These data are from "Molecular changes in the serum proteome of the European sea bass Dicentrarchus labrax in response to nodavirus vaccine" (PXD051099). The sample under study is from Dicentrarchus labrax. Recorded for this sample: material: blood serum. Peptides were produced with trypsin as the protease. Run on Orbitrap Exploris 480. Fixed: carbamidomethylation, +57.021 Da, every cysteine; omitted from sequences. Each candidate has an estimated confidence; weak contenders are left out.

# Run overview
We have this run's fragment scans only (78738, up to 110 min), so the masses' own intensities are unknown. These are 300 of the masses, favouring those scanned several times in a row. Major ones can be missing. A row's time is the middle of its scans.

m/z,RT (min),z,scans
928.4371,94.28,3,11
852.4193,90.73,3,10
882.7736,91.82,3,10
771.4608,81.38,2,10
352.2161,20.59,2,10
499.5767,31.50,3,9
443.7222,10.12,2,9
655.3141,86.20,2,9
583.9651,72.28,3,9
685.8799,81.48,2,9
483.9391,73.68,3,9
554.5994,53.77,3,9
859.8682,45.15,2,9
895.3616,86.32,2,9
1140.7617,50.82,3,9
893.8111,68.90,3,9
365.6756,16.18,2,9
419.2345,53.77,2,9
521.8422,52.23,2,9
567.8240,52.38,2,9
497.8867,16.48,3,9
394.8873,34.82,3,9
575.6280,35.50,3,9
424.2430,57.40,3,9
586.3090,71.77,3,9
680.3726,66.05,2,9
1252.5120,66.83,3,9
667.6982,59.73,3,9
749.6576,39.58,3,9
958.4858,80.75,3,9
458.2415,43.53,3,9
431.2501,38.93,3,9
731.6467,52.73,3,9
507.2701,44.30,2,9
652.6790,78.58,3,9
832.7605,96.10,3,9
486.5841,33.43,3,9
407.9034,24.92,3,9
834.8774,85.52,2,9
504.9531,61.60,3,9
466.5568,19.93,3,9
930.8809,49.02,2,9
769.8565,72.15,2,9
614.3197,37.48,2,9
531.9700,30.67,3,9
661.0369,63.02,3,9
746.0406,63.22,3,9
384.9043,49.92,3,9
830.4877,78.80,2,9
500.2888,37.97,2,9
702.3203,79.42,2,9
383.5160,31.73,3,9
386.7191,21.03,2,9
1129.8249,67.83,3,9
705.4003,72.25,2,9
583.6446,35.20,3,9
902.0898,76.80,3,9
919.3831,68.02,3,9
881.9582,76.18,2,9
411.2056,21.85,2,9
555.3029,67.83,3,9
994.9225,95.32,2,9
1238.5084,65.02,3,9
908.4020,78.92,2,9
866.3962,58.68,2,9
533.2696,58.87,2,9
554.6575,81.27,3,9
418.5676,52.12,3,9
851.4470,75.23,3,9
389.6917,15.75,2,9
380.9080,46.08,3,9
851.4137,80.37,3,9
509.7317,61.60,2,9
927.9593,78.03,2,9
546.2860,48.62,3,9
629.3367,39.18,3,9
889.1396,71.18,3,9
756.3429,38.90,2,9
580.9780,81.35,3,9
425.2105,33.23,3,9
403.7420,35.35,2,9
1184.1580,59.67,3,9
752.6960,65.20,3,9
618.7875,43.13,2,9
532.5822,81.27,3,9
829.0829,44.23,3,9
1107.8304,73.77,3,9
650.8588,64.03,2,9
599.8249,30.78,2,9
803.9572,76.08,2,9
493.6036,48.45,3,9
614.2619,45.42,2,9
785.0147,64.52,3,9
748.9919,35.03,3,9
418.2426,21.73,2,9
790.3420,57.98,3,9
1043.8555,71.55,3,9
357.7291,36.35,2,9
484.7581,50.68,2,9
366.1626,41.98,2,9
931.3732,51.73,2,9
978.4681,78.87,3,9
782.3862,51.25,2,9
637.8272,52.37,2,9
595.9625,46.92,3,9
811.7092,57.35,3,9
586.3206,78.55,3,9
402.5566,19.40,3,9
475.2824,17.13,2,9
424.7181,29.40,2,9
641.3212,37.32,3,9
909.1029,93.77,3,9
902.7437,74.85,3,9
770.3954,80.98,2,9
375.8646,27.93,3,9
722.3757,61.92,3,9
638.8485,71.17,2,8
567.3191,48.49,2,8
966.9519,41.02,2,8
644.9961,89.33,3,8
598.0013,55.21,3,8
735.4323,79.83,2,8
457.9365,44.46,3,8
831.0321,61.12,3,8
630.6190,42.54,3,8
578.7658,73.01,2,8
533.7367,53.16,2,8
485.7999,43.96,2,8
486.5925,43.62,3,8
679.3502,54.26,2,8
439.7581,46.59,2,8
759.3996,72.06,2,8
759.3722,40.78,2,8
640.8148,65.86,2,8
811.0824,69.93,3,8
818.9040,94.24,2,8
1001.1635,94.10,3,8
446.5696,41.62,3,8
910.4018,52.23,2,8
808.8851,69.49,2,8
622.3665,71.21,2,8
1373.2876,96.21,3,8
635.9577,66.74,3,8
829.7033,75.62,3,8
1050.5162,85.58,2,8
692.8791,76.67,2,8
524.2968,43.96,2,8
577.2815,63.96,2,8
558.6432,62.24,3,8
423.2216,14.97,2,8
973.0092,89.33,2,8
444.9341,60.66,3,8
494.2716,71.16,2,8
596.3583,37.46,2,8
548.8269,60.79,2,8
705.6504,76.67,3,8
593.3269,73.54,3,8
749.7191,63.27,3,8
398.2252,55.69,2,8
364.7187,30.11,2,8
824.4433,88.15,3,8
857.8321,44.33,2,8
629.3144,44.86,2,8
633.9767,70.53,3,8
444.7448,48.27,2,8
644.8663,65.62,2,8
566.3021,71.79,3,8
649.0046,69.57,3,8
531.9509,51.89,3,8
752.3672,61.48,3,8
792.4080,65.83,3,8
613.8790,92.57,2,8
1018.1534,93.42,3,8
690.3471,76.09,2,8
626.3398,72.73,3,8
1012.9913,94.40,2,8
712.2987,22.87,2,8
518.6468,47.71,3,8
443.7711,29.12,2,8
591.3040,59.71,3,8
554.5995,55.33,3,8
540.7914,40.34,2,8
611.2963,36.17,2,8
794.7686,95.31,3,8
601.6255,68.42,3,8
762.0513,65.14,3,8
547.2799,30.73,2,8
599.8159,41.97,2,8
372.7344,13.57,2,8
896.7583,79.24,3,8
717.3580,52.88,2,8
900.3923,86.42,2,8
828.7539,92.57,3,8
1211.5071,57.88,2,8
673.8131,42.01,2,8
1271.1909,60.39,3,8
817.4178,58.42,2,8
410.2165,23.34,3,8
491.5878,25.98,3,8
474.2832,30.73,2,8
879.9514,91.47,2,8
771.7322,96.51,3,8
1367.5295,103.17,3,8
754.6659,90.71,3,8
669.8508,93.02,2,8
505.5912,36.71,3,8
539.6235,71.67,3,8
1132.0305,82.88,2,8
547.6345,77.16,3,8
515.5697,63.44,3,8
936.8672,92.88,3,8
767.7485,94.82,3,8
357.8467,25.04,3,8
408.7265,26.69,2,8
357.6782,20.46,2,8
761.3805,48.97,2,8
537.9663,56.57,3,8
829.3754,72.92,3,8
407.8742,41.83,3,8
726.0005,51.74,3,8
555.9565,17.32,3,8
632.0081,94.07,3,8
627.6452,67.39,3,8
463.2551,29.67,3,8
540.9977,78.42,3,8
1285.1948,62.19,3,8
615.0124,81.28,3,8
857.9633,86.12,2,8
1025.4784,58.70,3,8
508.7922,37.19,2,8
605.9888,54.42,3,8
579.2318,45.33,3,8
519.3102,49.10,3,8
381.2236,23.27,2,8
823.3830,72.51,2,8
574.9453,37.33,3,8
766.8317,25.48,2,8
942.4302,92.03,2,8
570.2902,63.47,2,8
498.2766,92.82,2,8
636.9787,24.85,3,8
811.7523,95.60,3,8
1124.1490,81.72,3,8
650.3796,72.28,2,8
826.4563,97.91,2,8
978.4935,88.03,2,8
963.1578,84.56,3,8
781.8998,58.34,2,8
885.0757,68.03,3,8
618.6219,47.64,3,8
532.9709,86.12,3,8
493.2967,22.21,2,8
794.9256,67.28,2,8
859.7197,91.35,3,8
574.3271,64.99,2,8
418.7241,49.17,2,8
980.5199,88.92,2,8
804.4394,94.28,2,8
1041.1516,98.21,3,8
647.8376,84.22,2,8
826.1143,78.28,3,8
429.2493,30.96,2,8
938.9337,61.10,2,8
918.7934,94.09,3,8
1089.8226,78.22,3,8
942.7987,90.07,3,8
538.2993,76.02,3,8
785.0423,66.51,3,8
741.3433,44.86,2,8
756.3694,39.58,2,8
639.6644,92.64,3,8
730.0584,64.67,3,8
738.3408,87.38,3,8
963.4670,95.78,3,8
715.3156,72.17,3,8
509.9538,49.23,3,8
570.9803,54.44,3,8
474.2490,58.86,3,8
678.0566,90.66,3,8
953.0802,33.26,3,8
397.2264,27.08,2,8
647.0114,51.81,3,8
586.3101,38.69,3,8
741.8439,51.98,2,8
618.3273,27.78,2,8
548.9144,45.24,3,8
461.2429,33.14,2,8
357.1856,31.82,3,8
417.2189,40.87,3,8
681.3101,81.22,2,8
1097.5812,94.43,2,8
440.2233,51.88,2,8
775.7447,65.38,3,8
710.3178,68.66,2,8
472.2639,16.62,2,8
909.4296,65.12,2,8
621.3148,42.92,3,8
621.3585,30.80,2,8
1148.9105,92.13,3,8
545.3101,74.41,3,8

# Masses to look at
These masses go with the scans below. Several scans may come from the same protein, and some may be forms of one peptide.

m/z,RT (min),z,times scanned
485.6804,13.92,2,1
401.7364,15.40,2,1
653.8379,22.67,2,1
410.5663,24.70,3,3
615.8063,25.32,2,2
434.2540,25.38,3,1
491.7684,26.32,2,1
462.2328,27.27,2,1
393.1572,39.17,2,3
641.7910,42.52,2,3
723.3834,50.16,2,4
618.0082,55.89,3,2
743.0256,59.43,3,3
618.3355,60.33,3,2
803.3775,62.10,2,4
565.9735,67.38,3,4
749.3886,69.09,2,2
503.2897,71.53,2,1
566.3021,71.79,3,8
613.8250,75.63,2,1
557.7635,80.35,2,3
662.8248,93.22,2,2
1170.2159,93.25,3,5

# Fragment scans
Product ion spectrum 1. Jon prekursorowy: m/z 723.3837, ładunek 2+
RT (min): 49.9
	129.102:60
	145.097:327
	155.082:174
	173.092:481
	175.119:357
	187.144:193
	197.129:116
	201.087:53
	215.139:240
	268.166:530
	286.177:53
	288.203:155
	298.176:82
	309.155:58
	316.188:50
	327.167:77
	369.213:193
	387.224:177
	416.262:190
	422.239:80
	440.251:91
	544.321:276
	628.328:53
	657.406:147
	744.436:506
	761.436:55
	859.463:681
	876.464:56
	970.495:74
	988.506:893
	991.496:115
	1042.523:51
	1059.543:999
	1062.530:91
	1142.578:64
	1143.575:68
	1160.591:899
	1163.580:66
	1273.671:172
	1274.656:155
Candidate peptides:
- ATLTAEDSLQQIR: almost certain, 99%
Ions assigned: 1059.543 -> y9, 1160.591 -> y10, 988.506 -> y8, 859.463 -> y7, 268.166 -> b3-H2O, 744.436 -> y6, 173.092 -> b2, 175.119 -> y1, 145.097 -> a2, 544.321 -> y4, 215.139 -> internal TL, 369.213 -> b4-H2O, 187.144 -> internal TL-CO, 416.262 -> y3, 387.224 -> b4, 155.082 -> b2-H2O, 1273.671 -> y11, 288.203 -> y2, 657.406 -> y5, 197.129 -> internal TL-H2O, 440.251 -> b5-H2O, 298.176 -> internal TLT-H2O, 970.495 -> y8-H2O, 1143.575 -> y10-NH3, 1142.578 -> y10-H2O, 201.087 -> internal AE, 286.177 -> b3, 1042.523 -> y9-NH3, 316.188 -> internal TLT

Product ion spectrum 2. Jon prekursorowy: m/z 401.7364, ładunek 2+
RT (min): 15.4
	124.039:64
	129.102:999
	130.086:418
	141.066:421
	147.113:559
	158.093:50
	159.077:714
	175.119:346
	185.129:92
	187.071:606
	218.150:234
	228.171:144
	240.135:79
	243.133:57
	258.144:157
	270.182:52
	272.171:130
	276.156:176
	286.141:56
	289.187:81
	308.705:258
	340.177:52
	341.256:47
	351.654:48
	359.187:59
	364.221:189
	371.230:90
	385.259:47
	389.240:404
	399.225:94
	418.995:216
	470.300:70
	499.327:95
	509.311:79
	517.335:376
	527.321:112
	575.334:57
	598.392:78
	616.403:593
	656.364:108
Candidate peptides:
- ADVKLEK: almost certain, 99%
Ions assigned: 129.102 -> y1-H2O, 159.077 -> a2, 187.071 -> b2, 616.403 -> y5, 147.113 -> y1, 130.086 -> y1-NH3, 389.240 -> y3, 517.335 -> y4, 308.705 -> y5(2+), 276.156 -> y2, 258.144 -> a3, 228.171 -> internal VK, 527.321 -> b5, 656.364 -> b6, 499.327 -> y4-H2O, 371.230 -> y3-H2O, 509.311 -> b5-H2O, 598.392 -> y5-H2O, 470.300 -> internal VKLE, 243.133 -> internal LE, 286.141 -> b3, 341.256 -> internal VKL

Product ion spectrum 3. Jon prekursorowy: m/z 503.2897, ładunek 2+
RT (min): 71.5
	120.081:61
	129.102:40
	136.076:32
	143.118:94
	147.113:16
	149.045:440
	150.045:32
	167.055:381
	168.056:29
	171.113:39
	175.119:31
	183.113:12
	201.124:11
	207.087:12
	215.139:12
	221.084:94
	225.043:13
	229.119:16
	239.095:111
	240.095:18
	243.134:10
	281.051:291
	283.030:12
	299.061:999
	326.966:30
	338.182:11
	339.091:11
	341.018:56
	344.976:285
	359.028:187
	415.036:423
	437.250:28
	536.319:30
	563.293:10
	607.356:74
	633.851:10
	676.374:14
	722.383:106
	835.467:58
Candidate peptides:
- GLLDAVVYR: highly likely, 90%
Ions assigned: 722.383 -> y6, 143.118 -> a2, 607.356 -> y5, 835.467 -> y7, 171.113 -> b2, 136.076 -> imm(Y), 175.119 -> y1, 536.319 -> y4, 437.250 -> y3, 338.182 -> y2

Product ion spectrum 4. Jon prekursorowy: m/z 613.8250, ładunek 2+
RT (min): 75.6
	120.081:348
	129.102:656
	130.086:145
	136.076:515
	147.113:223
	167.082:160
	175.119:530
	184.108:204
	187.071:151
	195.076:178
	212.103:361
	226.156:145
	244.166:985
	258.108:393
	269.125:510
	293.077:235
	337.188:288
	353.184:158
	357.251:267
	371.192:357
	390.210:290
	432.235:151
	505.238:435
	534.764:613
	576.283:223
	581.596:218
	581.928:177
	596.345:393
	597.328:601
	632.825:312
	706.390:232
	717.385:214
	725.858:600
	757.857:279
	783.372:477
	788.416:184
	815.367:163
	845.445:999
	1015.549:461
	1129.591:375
Candidate peptides:
- PNGIGAWVAWR: almost certain, 99%
Ions assigned: 845.445 -> y7, 175.119 -> y1, 269.125 -> b3, 1015.549 -> y9, 1129.591 -> y10, 212.103 -> b2, 717.385 -> y5, 184.108 -> a2, 788.416 -> y6, 195.076 -> b2-NH3, 432.235 -> y3

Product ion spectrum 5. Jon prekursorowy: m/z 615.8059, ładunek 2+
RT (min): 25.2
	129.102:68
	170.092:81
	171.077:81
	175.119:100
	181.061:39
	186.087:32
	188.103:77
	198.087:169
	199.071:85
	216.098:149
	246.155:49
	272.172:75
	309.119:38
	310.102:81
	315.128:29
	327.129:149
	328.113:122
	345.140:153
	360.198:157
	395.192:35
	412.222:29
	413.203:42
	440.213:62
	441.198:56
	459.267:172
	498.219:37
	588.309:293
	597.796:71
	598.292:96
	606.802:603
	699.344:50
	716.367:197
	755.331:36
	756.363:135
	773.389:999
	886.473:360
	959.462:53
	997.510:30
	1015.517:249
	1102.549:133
Candidate peptides:
- QSELGQEVNAR: almost certain, 99%
Ions assigned: 773.389 -> y7, 606.802 -> precursor-H2O(2+), 886.473 -> y8, 588.309 -> y5, 1015.517 -> y9, 716.367 -> y6, 459.267 -> y4, 198.087 -> b2-H2O, 360.198 -> y3, 345.140 -> b3, 327.129 -> b3-H2O, 216.098 -> b2, 756.363 -> y7-NH3, 1102.549 -> y10, 328.113 -> b3-NH3, 175.119 -> y1, 199.071 -> b2-NH3, 188.103 -> a2, 440.213 -> b4-H2O, 441.198 -> b4-NH3, 699.344 -> y6-NH3, 246.155 -> y2, 498.219 -> b5-NH3, 186.087 -> internal GQ, 997.510 -> y9-H2O, 315.128 -> internal GQE

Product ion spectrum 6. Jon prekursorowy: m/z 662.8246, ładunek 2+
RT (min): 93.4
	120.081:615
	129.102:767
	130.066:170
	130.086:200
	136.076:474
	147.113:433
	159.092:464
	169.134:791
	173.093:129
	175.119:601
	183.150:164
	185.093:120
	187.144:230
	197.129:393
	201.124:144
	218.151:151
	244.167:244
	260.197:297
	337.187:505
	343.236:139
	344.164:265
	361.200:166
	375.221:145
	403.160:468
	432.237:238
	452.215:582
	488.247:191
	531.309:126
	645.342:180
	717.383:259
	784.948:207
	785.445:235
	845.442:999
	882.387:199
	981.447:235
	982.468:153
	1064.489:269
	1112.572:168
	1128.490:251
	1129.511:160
Against scan 4, this peptide measures about 98.00 Da heavier. The peaks in common include scan 4's y1, y3, y5 and y7.
Candidate peptides:
- DPN[Ammonia-loss]GIGAWVAWR: more likely than not, 70%
Ions assigned: 845.442 -> y7, 175.119 -> y1, 159.092 -> imm(W), 717.383 -> y5, 432.237 -> y3, 1112.572 -> y10, 361.200 -> y2, 531.309 -> y4, 185.093 -> a2

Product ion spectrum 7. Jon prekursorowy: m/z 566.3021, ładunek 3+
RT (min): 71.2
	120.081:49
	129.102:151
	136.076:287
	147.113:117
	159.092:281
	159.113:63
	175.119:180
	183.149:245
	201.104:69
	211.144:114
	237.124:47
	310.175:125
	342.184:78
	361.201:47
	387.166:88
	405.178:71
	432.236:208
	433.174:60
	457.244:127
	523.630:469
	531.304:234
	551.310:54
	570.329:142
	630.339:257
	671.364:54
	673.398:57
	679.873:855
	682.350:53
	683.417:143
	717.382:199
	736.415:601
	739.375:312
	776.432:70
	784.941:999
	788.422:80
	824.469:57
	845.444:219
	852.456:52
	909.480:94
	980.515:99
Relative to scan 4, this peptide measures about 470.25 Da heavier. Recurring here: scan 4's y1, y3, y5, y6 and y7. Moved by the same mass: scan 4's b2 to 682.350 (b6 here), b3 to 739.375 (b7 here).
Candidate peptides:
- VVRDPN[Deamidated]GIGAWVAWR: highly likely, 95%
Ions assigned: 739.375 -> b7, 159.092 -> imm(W), 531.304 -> y4, 845.444 -> y7, 432.236 -> y3, 717.382 -> y5, 175.119 -> y1, 980.515 -> b10, 909.480 -> b9, 788.422 -> y6, 682.350 -> b6, 852.456 -> b8, 361.201 -> y2

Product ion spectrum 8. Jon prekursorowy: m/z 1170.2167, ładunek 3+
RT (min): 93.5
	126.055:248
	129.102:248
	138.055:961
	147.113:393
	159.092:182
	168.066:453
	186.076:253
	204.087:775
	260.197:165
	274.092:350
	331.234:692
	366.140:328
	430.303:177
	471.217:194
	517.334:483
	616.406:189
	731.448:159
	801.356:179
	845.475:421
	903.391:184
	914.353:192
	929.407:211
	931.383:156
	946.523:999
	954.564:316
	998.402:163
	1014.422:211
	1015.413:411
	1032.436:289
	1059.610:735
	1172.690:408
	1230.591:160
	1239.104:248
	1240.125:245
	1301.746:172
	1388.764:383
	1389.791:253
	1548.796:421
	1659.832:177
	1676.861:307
Candidate peptides:
- WWCNNGLTPTSNACGIQCSELLTNDVSVAIK: almost certain, 99%
Ions assigned: 946.523 -> y9, 1059.610 -> y10, 331.234 -> y3, 517.334 -> y5, 1548.796 -> y14, 845.475 -> y8, 1015.413 -> b8-NH3, 1172.690 -> y11, 147.113 -> y1, 1388.764 -> y13, 1676.861 -> y15, 1032.436 -> b8, 1239.104 -> y23(2+), 129.102 -> y1-H2O, 1014.422 -> b8-H2O, 471.217 -> internal PTSNA, 616.406 -> y6, 903.391 -> a7, 159.092 -> imm(W), 1659.832 -> y15-NH3, 430.303 -> y4, 260.197 -> y2, 1230.591 -> y23-NH3(2+), 931.383 -> b7

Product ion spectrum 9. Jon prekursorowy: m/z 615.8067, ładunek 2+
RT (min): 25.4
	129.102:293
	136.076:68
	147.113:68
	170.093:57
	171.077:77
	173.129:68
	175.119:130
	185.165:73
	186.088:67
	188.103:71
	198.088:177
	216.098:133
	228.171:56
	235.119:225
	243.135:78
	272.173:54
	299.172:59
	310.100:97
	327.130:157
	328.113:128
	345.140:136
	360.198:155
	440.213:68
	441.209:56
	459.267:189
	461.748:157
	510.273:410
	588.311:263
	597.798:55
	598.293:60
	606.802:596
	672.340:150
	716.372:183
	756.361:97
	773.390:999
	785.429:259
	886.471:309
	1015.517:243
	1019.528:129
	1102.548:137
Same precursor as scan 5 and at about the same time. Shared peaks include that scan's y3, y4, y5, y6, y7, y8, y9 and y10.
Candidate peptides:
- QSELGQEVNAR: almost certain, 99%
Ions assigned: 773.390 -> y7, 606.802 -> precursor-H2O(2+), 886.471 -> y8, 588.311 -> y5, 1015.517 -> y9, 459.267 -> y4, 716.372 -> y6, 198.088 -> b2-H2O, 327.130 -> b3-H2O, 360.198 -> y3, 1102.548 -> y10, 345.140 -> b3, 216.098 -> b2, 175.119 -> y1, 328.113 -> b3-NH3, 756.361 -> y7-NH3, 243.135 -> internal EL, 188.103 -> a2, 440.213 -> b4-H2O, 186.088 -> internal GQ, 299.172 -> internal LGQ

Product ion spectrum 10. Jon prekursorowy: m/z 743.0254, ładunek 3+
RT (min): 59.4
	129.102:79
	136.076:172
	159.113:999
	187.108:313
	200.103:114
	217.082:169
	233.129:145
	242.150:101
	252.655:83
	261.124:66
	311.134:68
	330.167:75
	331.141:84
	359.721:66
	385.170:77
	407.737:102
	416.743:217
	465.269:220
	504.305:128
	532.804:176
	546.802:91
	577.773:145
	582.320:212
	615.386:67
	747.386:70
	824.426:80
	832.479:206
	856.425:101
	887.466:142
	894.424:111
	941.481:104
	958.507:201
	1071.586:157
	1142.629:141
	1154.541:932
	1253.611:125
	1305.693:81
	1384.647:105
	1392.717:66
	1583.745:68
Candidate peptides:
- SVSELQAQMVPYTEEMKEK: highly likely, 90%
Ions assigned: 159.113 -> a2, 1154.541 -> y9, 187.108 -> b2, 136.076 -> imm(Y), 217.082 -> internal SE, 233.129 -> internal PY-CO, 577.773 -> y9(2+), 1253.611 -> y10, 200.103 -> internal QA, 894.424 -> y7, 1384.647 -> y11, 242.150 -> internal LQ, 331.141 -> internal AQM, 129.102 -> y1-H2O, 385.170 -> b4-H2O, 330.167 -> internal SEL, 1583.745 -> y13, 261.124 -> internal PY

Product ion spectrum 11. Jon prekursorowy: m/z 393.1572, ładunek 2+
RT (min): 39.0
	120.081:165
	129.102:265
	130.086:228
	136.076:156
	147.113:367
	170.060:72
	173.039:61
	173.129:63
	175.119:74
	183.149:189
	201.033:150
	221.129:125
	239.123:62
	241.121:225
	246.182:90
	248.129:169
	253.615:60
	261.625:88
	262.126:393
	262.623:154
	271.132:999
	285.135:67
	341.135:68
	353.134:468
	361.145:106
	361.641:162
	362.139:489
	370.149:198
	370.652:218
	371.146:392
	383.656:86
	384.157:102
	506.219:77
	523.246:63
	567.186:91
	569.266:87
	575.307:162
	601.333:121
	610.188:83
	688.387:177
Candidate peptides: none found

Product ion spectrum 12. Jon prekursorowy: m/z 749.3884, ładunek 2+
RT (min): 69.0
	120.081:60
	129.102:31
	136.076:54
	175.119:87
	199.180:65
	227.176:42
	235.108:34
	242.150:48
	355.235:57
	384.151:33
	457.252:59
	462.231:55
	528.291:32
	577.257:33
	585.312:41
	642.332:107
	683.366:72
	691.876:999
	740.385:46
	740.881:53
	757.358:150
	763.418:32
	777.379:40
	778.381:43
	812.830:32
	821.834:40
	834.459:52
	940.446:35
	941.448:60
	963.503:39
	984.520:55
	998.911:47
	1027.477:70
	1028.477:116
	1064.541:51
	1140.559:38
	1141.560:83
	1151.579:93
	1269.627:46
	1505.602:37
Candidate peptides:
- DPNGIGAWVAWRR: highly likely, 90%
Ions assigned: 691.876 -> y12(2+), 175.119 -> y1, 683.366 -> y12-NH3(2+), 984.520 -> y8-NH3, 740.881 -> precursor-NH3(2+), 242.150 -> internal IGA, 740.385 -> precursor-H2O(2+), 384.151 -> b4
Likely co-fragmented peptide: FSISTEASLDSTLK, 2+, precursor 749.89. Ions: 235.108 -> b2, 763.418 -> y7, 834.459 -> y8, 963.503 -> y9, 1064.541 -> y10, 1151.579 -> y11

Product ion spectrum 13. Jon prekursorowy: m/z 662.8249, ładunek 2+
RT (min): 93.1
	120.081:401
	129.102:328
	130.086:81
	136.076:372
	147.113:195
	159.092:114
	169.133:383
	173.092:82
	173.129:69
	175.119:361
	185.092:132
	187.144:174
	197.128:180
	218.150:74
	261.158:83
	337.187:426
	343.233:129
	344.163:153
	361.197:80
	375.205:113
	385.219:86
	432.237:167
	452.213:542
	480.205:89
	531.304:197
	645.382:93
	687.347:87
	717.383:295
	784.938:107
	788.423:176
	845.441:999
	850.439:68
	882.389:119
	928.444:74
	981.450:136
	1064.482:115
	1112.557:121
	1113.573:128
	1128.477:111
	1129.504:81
Relative to scan 4, this peptide measures about 98.00 Da heavier. The peaks in common include scan 4's y1, y3, y5, y6 and y7.
Candidate peptides:
- DPN[Ammonia-loss]GIGAWVAWR: more likely than not, 70%
Ions assigned: 845.441 -> y7, 452.213 -> a5, 175.119 -> y1, 717.383 -> y5, 531.304 -> y4, 788.423 -> y6, 432.237 -> y3, 185.092 -> a2, 1112.557 -> y10, 159.092 -> imm(W), 480.205 -> b5, 361.197 -> y2

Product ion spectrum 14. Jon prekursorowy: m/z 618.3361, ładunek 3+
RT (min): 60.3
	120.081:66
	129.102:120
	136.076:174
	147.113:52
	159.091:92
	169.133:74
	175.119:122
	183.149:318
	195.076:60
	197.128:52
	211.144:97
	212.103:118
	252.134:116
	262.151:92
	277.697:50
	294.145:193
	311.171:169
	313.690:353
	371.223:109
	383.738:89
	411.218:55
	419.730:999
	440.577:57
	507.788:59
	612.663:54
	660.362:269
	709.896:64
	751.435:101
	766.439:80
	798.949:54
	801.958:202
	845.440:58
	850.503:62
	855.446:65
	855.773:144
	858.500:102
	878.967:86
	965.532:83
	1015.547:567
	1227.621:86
Relative to scan 4, this peptide measures about 626.35 Da heavier. Shared peaks include scan 4's y1, y7 and y9.
Candidate peptides:
- RVVRDPN[Deamidated]GIGAWVAWR: more likely than not, 65%
Ions assigned: 419.730 -> b7(2+), 1015.547 -> y9, 313.690 -> b5(2+), 175.119 -> y1, 159.091 -> imm(W), 1227.621 -> y11, 120.081 -> b2-NH3(2+), 845.440 -> y7, 411.218 -> b7-NH3(2+), 612.663 -> precursor-NH3(3+)

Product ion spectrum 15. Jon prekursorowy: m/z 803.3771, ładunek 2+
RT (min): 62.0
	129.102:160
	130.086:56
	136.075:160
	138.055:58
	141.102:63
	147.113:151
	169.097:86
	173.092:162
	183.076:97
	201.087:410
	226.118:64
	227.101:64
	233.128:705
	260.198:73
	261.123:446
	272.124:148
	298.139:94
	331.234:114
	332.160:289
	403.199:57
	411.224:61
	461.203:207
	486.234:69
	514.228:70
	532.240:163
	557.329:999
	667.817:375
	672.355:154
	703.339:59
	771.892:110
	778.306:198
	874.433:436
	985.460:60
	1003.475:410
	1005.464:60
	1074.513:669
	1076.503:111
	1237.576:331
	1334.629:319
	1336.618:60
Candidate peptides:
- EAAPYAEAMDPEALK: almost certain, 99%
Ions assigned: 557.329 -> y5, 233.128 -> internal PY-CO, 1074.513 -> y10, 261.123 -> internal PY, 874.433 -> y8, 201.087 -> b2, 1003.475 -> y9, 667.817 -> y12(2+), 1237.576 -> y11, 1334.629 -> y12, 332.160 -> internal APY, 461.203 -> internal PYAE, 532.240 -> b5, 173.092 -> a2, 136.075 -> imm(Y), 129.102 -> y1-H2O, 672.355 -> y6, 147.113 -> y1, 272.124 -> b3, 331.234 -> y3, 183.076 -> b2-H2O, 298.139 -> internal PEA, 169.097 -> internal AP, 260.198 -> y2, 514.228 -> b5-H2O, 227.101 -> internal PE, 141.102 -> internal AP-CO, 411.224 -> internal PEAL, 985.460 -> y9-H2O, 703.339 -> y13(2+), 403.199 -> internal AAPY, 130.086 -> y1-NH3

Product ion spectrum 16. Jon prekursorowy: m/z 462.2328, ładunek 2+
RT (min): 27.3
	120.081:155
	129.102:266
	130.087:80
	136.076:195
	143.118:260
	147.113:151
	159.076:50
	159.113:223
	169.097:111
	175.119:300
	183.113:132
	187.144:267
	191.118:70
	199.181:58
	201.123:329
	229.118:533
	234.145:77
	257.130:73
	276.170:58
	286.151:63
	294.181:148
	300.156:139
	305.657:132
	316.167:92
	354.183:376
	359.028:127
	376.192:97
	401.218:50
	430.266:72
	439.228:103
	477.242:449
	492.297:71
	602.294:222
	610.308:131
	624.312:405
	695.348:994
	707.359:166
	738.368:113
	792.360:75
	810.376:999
Candidate peptides:
- IDAFTNSR: almost certain, 99%
Ions assigned: 810.376 -> y7, 695.348 -> y6, 229.118 -> b2, 477.242 -> y4, 624.312 -> y5, 201.123 -> a2, 175.119 -> y1, 120.081 -> imm(F), 300.156 -> b3, 376.192 -> y3, 792.360 -> y7-H2O

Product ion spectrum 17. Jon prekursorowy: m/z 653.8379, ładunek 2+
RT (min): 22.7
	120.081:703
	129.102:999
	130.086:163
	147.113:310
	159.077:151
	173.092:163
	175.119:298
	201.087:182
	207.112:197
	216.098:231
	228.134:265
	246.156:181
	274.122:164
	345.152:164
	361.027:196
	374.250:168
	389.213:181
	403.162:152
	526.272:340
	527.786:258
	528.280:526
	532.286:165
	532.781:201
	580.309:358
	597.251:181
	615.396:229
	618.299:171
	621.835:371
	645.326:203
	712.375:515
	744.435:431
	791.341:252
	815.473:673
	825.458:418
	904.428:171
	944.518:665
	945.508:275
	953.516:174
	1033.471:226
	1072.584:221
Candidate peptides:
- FSQEAEQLKAR: almost certain, 99%
Ions assigned: 120.081 -> imm(F), 815.473 -> y7, 944.518 -> y8, 528.280 -> y9-NH3(2+), 744.435 -> y6, 580.309 -> y10(2+), 175.119 -> y1, 527.786 -> y9-H2O(2+), 216.098 -> internal SQ, 615.396 -> y5, 1072.584 -> y9, 645.326 -> precursor-NH3(2+), 207.112 -> a2, 201.087 -> internal EA, 246.156 -> y2, 374.250 -> y3, 345.152 -> b3-H2O, 173.092 -> internal EA-CO

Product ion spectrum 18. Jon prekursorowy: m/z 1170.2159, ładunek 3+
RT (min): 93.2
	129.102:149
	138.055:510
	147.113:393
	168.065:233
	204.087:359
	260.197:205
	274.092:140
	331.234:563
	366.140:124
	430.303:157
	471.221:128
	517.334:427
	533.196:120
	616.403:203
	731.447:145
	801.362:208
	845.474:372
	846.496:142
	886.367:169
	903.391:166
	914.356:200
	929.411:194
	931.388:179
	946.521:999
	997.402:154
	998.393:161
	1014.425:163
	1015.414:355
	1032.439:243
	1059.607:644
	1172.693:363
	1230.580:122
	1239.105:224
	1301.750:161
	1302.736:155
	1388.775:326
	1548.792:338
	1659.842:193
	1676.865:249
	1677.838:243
Same precursor as scan 8 and at about the same time. The peaks in common include that scan's y8, y9, y10, y11, y13, y14, y15 and y23(2+).
Candidate peptides:
- WWCNNGLTPTSNACGIQCSELLTNDVSVAIK: almost certain, 99%
Ions assigned: 946.521 -> y9, 1059.607 -> y10, 331.234 -> y3, 517.334 -> y5, 147.113 -> y1, 845.474 -> y8, 1172.693 -> y11, 1015.414 -> b8-NH3, 1548.792 -> y14, 1388.775 -> y13, 1676.865 -> y15, 1032.439 -> b8, 1239.105 -> y23(2+), 260.197 -> y2, 616.403 -> y6, 914.356 -> b7-NH3, 931.388 -> b7, 903.391 -> a7, 1014.425 -> b8-H2O, 430.303 -> y4, 129.102 -> y1-H2O, 471.221 -> internal PTSNA, 533.196 -> b3

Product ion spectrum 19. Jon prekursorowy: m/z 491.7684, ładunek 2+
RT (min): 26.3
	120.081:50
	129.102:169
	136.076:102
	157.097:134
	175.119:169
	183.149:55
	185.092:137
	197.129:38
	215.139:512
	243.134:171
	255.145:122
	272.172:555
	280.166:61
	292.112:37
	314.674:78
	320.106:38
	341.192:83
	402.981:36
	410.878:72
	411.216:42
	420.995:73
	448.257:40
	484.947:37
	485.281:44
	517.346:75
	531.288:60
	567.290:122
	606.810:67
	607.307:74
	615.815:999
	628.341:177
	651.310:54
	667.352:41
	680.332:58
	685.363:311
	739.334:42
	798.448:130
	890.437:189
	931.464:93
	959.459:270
Candidate peptides:
- SPLGPPSATR: almost certain, 99%
Ions assigned: 685.363 -> y7, 628.341 -> y6, 175.119 -> y1, 185.092 -> b2, 157.097 -> a2, 798.448 -> y8, 314.674 -> y6(2+), 280.166 -> b3-H2O, 531.288 -> y5, 667.352 -> y7-H2O, 448.257 -> y9(2+)

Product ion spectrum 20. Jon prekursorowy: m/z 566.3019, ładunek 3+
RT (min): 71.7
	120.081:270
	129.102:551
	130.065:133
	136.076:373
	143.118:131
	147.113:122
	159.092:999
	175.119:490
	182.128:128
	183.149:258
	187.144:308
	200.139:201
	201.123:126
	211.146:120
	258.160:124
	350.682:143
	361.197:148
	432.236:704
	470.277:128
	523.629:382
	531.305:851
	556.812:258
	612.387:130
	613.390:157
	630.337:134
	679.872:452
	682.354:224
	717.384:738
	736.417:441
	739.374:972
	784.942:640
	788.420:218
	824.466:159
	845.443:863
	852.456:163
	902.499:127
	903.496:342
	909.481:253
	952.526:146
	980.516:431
The same precursor as scan 7 and at about the same time. Shared peaks include scan 7's b10, y1, y2, y3, y4, y5, y6 and y7.
Candidate peptides:
- VVRDPN[Deamidated]GIGAWVAWR: highly likely, 95%
Ions assigned: 159.092 -> imm(W), 739.374 -> b7, 845.443 -> y7, 531.305 -> y4, 717.384 -> y5, 432.236 -> y3, 175.119 -> y1, 980.516 -> b10, 909.481 -> b9, 682.354 -> b6, 788.420 -> y6, 852.456 -> b8, 824.466 -> a8, 361.197 -> y2, 952.526 -> a10, 350.682 -> y5-NH3(2+), 470.277 -> b4

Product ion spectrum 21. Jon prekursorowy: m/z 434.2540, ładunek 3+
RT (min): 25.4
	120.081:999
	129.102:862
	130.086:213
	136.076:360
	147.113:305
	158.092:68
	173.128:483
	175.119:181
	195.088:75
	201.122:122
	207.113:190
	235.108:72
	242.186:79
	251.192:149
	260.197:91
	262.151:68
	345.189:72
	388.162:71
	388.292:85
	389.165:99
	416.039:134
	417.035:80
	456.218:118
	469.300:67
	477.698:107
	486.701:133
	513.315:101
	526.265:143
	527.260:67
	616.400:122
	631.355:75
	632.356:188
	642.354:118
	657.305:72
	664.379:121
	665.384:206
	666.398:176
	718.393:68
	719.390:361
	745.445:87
Candidate peptides:
- ANKEIEDLKIK: almost certain, 99%
Ions assigned: 129.102 -> y1-H2O, 147.113 -> y1, 130.086 -> y1-NH3, 251.192 -> y4(2+), 616.400 -> y5, 260.197 -> y2, 745.445 -> y6, 388.292 -> y3, 242.186 -> y2-H2O, 158.092 -> a2

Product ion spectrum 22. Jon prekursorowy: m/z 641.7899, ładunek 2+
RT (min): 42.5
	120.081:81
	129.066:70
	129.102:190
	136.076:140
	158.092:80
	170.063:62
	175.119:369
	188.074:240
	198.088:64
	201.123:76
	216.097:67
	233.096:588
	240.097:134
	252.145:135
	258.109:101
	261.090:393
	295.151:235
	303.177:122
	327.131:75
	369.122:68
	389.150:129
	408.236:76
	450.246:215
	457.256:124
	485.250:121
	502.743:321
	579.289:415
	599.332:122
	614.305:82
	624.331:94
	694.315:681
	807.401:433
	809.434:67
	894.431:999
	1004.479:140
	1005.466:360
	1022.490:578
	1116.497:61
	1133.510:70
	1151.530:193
Candidate peptides:
- MEQSLDEFQR: almost certain, 99%
Ions assigned: 894.431 -> y7, 694.315 -> y5, 233.096 -> a2, 1022.490 -> y8, 807.401 -> y6, 579.289 -> y4, 261.090 -> b2, 175.119 -> y1, 1005.466 -> y8-NH3, 502.743 -> y8-H2O(2+), 450.246 -> y3, 1151.530 -> y9, 1004.479 -> y8-H2O, 240.097 -> internal EQ-H2O, 389.150 -> b3, 303.177 -> y2, 258.109 -> internal EQ, 120.081 -> imm(F), 158.092 -> y1-NH3, 201.123 -> internal SL, 216.097 -> internal QS, 198.088 -> internal QS-H2O

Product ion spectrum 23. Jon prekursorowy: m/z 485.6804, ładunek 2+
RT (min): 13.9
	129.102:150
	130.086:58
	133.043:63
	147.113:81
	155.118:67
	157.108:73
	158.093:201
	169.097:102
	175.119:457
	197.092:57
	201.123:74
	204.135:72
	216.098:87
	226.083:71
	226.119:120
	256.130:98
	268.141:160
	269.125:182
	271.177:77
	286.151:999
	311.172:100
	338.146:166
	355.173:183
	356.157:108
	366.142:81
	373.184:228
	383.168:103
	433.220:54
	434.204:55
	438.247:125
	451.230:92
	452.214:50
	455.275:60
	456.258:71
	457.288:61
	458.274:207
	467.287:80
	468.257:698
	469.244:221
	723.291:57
Candidate peptides:
- CSCCEVR: highly likely, 90%
Ions assigned: 175.119 -> y1, 158.093 -> y1-NH3, 157.108 -> y1-H2O, 133.043 -> a1, 723.291 -> y5

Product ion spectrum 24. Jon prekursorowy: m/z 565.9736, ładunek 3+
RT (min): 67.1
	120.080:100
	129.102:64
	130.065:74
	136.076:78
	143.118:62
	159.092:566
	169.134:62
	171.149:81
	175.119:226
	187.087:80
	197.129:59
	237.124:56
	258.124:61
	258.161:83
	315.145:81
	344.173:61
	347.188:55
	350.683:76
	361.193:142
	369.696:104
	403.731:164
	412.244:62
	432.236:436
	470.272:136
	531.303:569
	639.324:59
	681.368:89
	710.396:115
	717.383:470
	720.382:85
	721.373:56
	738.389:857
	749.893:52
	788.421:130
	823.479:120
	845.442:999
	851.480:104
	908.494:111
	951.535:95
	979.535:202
Compared with scan 20, the neutral mass is about 0.98 Da lighter. The peaks in common include that scan's b4, y1, y3, y4, y5, y6 and y7. Moved by the same mass: scan 20's b6 to 681.368, b7 to 738.389, b8 to 851.480, b9 to 908.494, b10 to 979.535.
Candidate peptides:
- VVRDPNGIGAWVAWR: almost certain, 99%
Ions assigned: 845.442 -> y7, 738.389 -> b7, 531.303 -> y4, 159.092 -> imm(W), 717.383 -> y5, 432.236 -> y3, 175.119 -> y1, 979.535 -> b10, 470.272 -> b4, 788.421 -> y6, 823.479 -> a8, 710.396 -> a7, 908.494 -> b9, 369.696 -> b7(2+), 851.480 -> b8, 951.535 -> a10, 681.368 -> b6, 720.382 -> b7-H2O, 315.145 -> internal GAW, 171.149 -> a2, 350.683 -> y5-NH3(2+), 344.173 -> y2-NH3, 258.124 -> internal AW

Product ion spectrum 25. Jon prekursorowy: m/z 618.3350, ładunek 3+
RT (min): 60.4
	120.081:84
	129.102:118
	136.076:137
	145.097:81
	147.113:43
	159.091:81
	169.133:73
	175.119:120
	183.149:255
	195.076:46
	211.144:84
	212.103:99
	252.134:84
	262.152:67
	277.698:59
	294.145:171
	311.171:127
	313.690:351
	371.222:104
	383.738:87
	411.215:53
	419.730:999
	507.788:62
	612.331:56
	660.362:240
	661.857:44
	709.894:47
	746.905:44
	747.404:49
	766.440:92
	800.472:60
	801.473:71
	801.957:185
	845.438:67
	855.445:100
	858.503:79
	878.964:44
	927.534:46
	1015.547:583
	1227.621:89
Compared with scan 4, this peptide measures about 626.35 Da heavier. Shared peaks include scan 4's y1, y7 and y9.
Candidate peptides:
- RVVRDPN[Deamidated]GIGAWVAWR: highly likely, 85%
Ions assigned: 419.730 -> b7(2+), 1015.547 -> y9, 313.690 -> b5(2+), 175.119 -> y1, 1227.621 -> y11, 120.081 -> b2-NH3(2+), 159.091 -> imm(W), 845.438 -> y7, 612.331 -> precursor-H2O(3+), 411.215 -> b7-NH3(2+), 747.404 -> b14(2+)+i, 746.905 -> b14(2+), 661.857 -> b12(2+)

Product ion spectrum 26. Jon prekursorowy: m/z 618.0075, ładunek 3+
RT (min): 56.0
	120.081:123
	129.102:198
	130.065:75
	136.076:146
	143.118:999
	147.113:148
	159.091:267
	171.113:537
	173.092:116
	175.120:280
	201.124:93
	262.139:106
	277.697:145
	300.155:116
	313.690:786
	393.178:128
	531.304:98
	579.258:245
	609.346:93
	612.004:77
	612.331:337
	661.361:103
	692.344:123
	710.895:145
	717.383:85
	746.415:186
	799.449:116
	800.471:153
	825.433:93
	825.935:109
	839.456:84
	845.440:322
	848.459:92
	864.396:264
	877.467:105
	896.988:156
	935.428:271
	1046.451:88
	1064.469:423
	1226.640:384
Relative to scan 25, the neutral mass is about 0.98 Da lighter. Recurring here: that scan's b5(2+), y1 and y7. Shifted by that mass, divided by the ion's charge: that scan's b12(2+) to 661.361, b14(2+) to 746.415, y11 to 1226.640.
Candidate peptides:
- RVVRDPNGIGAWVAWR: almost certain, 99%
Ions assigned: 313.690 -> b5(2+), 1226.640 -> y11, 612.331 -> precursor-NH3(3+), 845.440 -> y7, 175.120 -> y1, 159.091 -> imm(W), 746.415 -> b14(2+), 710.895 -> b13(2+), 120.081 -> b2-NH3(2+), 877.467 -> b8-NH3, 661.361 -> b12(2+), 531.304 -> y4, 609.346 -> b5-NH3, 848.459 -> y15(2+), 717.383 -> y5, 839.456 -> b15(2+), 612.004 -> precursor-H2O(3+)
Likely co-fragmented peptide: AVEAGDIWMDK, 2+, precursor 617.79. Ions: 147.113 -> y1, 171.113 -> b2, 262.139 -> y2, 300.155 -> b3, 393.178 -> y3, 579.258 -> y4, 692.344 -> y5, 864.396 -> y7, 935.428 -> y8, 1064.469 -> y9

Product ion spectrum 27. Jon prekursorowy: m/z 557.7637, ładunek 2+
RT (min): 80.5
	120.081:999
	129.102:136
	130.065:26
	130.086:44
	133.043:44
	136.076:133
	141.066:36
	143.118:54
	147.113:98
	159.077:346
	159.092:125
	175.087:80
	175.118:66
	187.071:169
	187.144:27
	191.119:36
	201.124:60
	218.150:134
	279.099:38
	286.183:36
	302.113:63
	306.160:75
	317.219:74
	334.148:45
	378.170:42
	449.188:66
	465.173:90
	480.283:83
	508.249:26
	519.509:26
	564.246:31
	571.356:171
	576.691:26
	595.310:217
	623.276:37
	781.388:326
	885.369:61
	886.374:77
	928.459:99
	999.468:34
Candidate peptides:
- DAFWDYVAK: almost certain, 99%
Ions assigned: 120.081 -> imm(F), 159.077 -> a2, 781.388 -> y6, 595.310 -> y5, 187.071 -> b2, 129.102 -> y1-H2O, 218.150 -> y2, 136.076 -> imm(Y), 159.092 -> imm(W), 928.459 -> y7, 147.113 -> y1, 480.283 -> y4, 317.219 -> y3, 302.113 -> internal WD, 201.124 -> y2-NH3, 130.086 -> y1-NH3, 378.170 -> internal DYV, 279.099 -> internal DY, 564.246 -> internal WDYV
Likely co-fragmented peptide: HELGADFDLVPSLVR, 3+, precursor 556.63. Ions: 175.118 -> y1, 508.249 -> b5, 571.356 -> y5, 623.276 -> b6, 885.369 -> b8

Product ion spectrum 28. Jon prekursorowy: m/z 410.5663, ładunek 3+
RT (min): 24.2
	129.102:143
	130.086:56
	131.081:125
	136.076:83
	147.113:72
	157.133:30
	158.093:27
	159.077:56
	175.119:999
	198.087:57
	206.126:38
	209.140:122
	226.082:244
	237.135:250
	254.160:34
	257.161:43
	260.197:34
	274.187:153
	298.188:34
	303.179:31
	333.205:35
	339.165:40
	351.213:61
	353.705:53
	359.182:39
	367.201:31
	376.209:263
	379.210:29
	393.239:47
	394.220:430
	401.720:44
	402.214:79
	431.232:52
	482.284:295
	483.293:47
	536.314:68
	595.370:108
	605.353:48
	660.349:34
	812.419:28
Candidate peptides: not identified

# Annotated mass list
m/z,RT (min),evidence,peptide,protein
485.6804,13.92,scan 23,CSCCEVR,si:ch211-183d21.1
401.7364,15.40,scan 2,ADVKLEK,Nesprin-2 (A0A8P4KSB1)
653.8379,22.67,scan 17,FSQEAEQLKAR,Apolipoprotein A-IV (A0A8C4E2Y0)
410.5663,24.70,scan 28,not assigned,-
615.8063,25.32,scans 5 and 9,QSELGQEVNAR,Apolipoprotein A-IV (A0A8C4E2Y0)
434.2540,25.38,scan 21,ANKEIEDLKIK,"Troponin I2, fast skeletal type (A0A8P4K913)"
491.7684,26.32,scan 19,SPLGPPSATR,si:ch211-183d21.1
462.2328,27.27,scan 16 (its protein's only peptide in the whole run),IDAFTNSR,Endonuclease domain-containing 1 protein (A0A8C4GSD6) (rests on one peptide)
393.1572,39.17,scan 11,not assigned,-
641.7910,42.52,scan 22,MEQSLDEFQR,Apolipoprotein A-IV (A0A8C4E2Y0)
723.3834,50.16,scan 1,ATLTAEDSLQQIR,Apolipoprotein A-IV (A0A8C4E2Y0)
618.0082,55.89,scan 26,RVVRDPNGIGAWVAWR,lysozyme (A0A7R6LUA0)
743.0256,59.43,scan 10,SVSELQAQMVPYTEEMKEK,Apolipoprotein A-IV (A0A8C4E2Y0)
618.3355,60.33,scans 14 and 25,RVVRDPN[Deamidated]GIGAWVAWR,lysozyme (A0A7R6LUA0)
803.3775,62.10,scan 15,EAAPYAEAMDPEALK,Apolipoprotein A-IV (A0A8C4E2Y0)
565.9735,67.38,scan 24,VVRDPNGIGAWVAWR,lysozyme (A0A7R6LUA0)
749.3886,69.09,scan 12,DPNGIGAWVAWRR,lysozyme (A0A7R6LUA0)
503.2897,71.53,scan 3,GLLDAVVYR,si:ch211-183d21.1
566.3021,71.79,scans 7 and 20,VVRDPN[Deamidated]GIGAWVAWR,lysozyme (A0A7R6LUA0)
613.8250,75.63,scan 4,PNGIGAWVAWR,lysozyme (A0A7R6LUA0)
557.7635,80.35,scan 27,DAFWDYVAK,Apolipoprotein A-IV (A0A8C4E2Y0)
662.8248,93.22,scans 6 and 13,DPN[Ammonia-loss]GIGAWVAWR (uncertain),"lysozyme (A0A7R6LUA0), if the peptide is right"
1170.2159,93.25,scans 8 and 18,WWCNNGLTPTSNACGIQCSELLTNDVSVAIK,lysozyme (A0A7R6LUA0)

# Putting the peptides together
- Scans 1, 5, 9, 10, 15, 17, 22 and 27: 7 peptides of Apolipoprotein A-IV (A0A8C4E2Y0). These scans cover residues 36-68, 98-108, 141-155 and 172-200 of its 263 residues.
- Scans 3, 19 and 23: 3 peptides of Si:ch211-183d21.1 (si:ch211-183d21.1, A0A8P4G4I0). These scans cover residues 496-505, 511-519 and 738-744 of its 926 residues.
- Scans 4, 7, 8, 12, 18, 20, 24, 25 and 26: 5 peptides of lysozyme (A0A7R6LUA0). These scans cover residues 77-107 and 111-127 of its 143 residues. Scans 6, 13 and 14 may belong here too.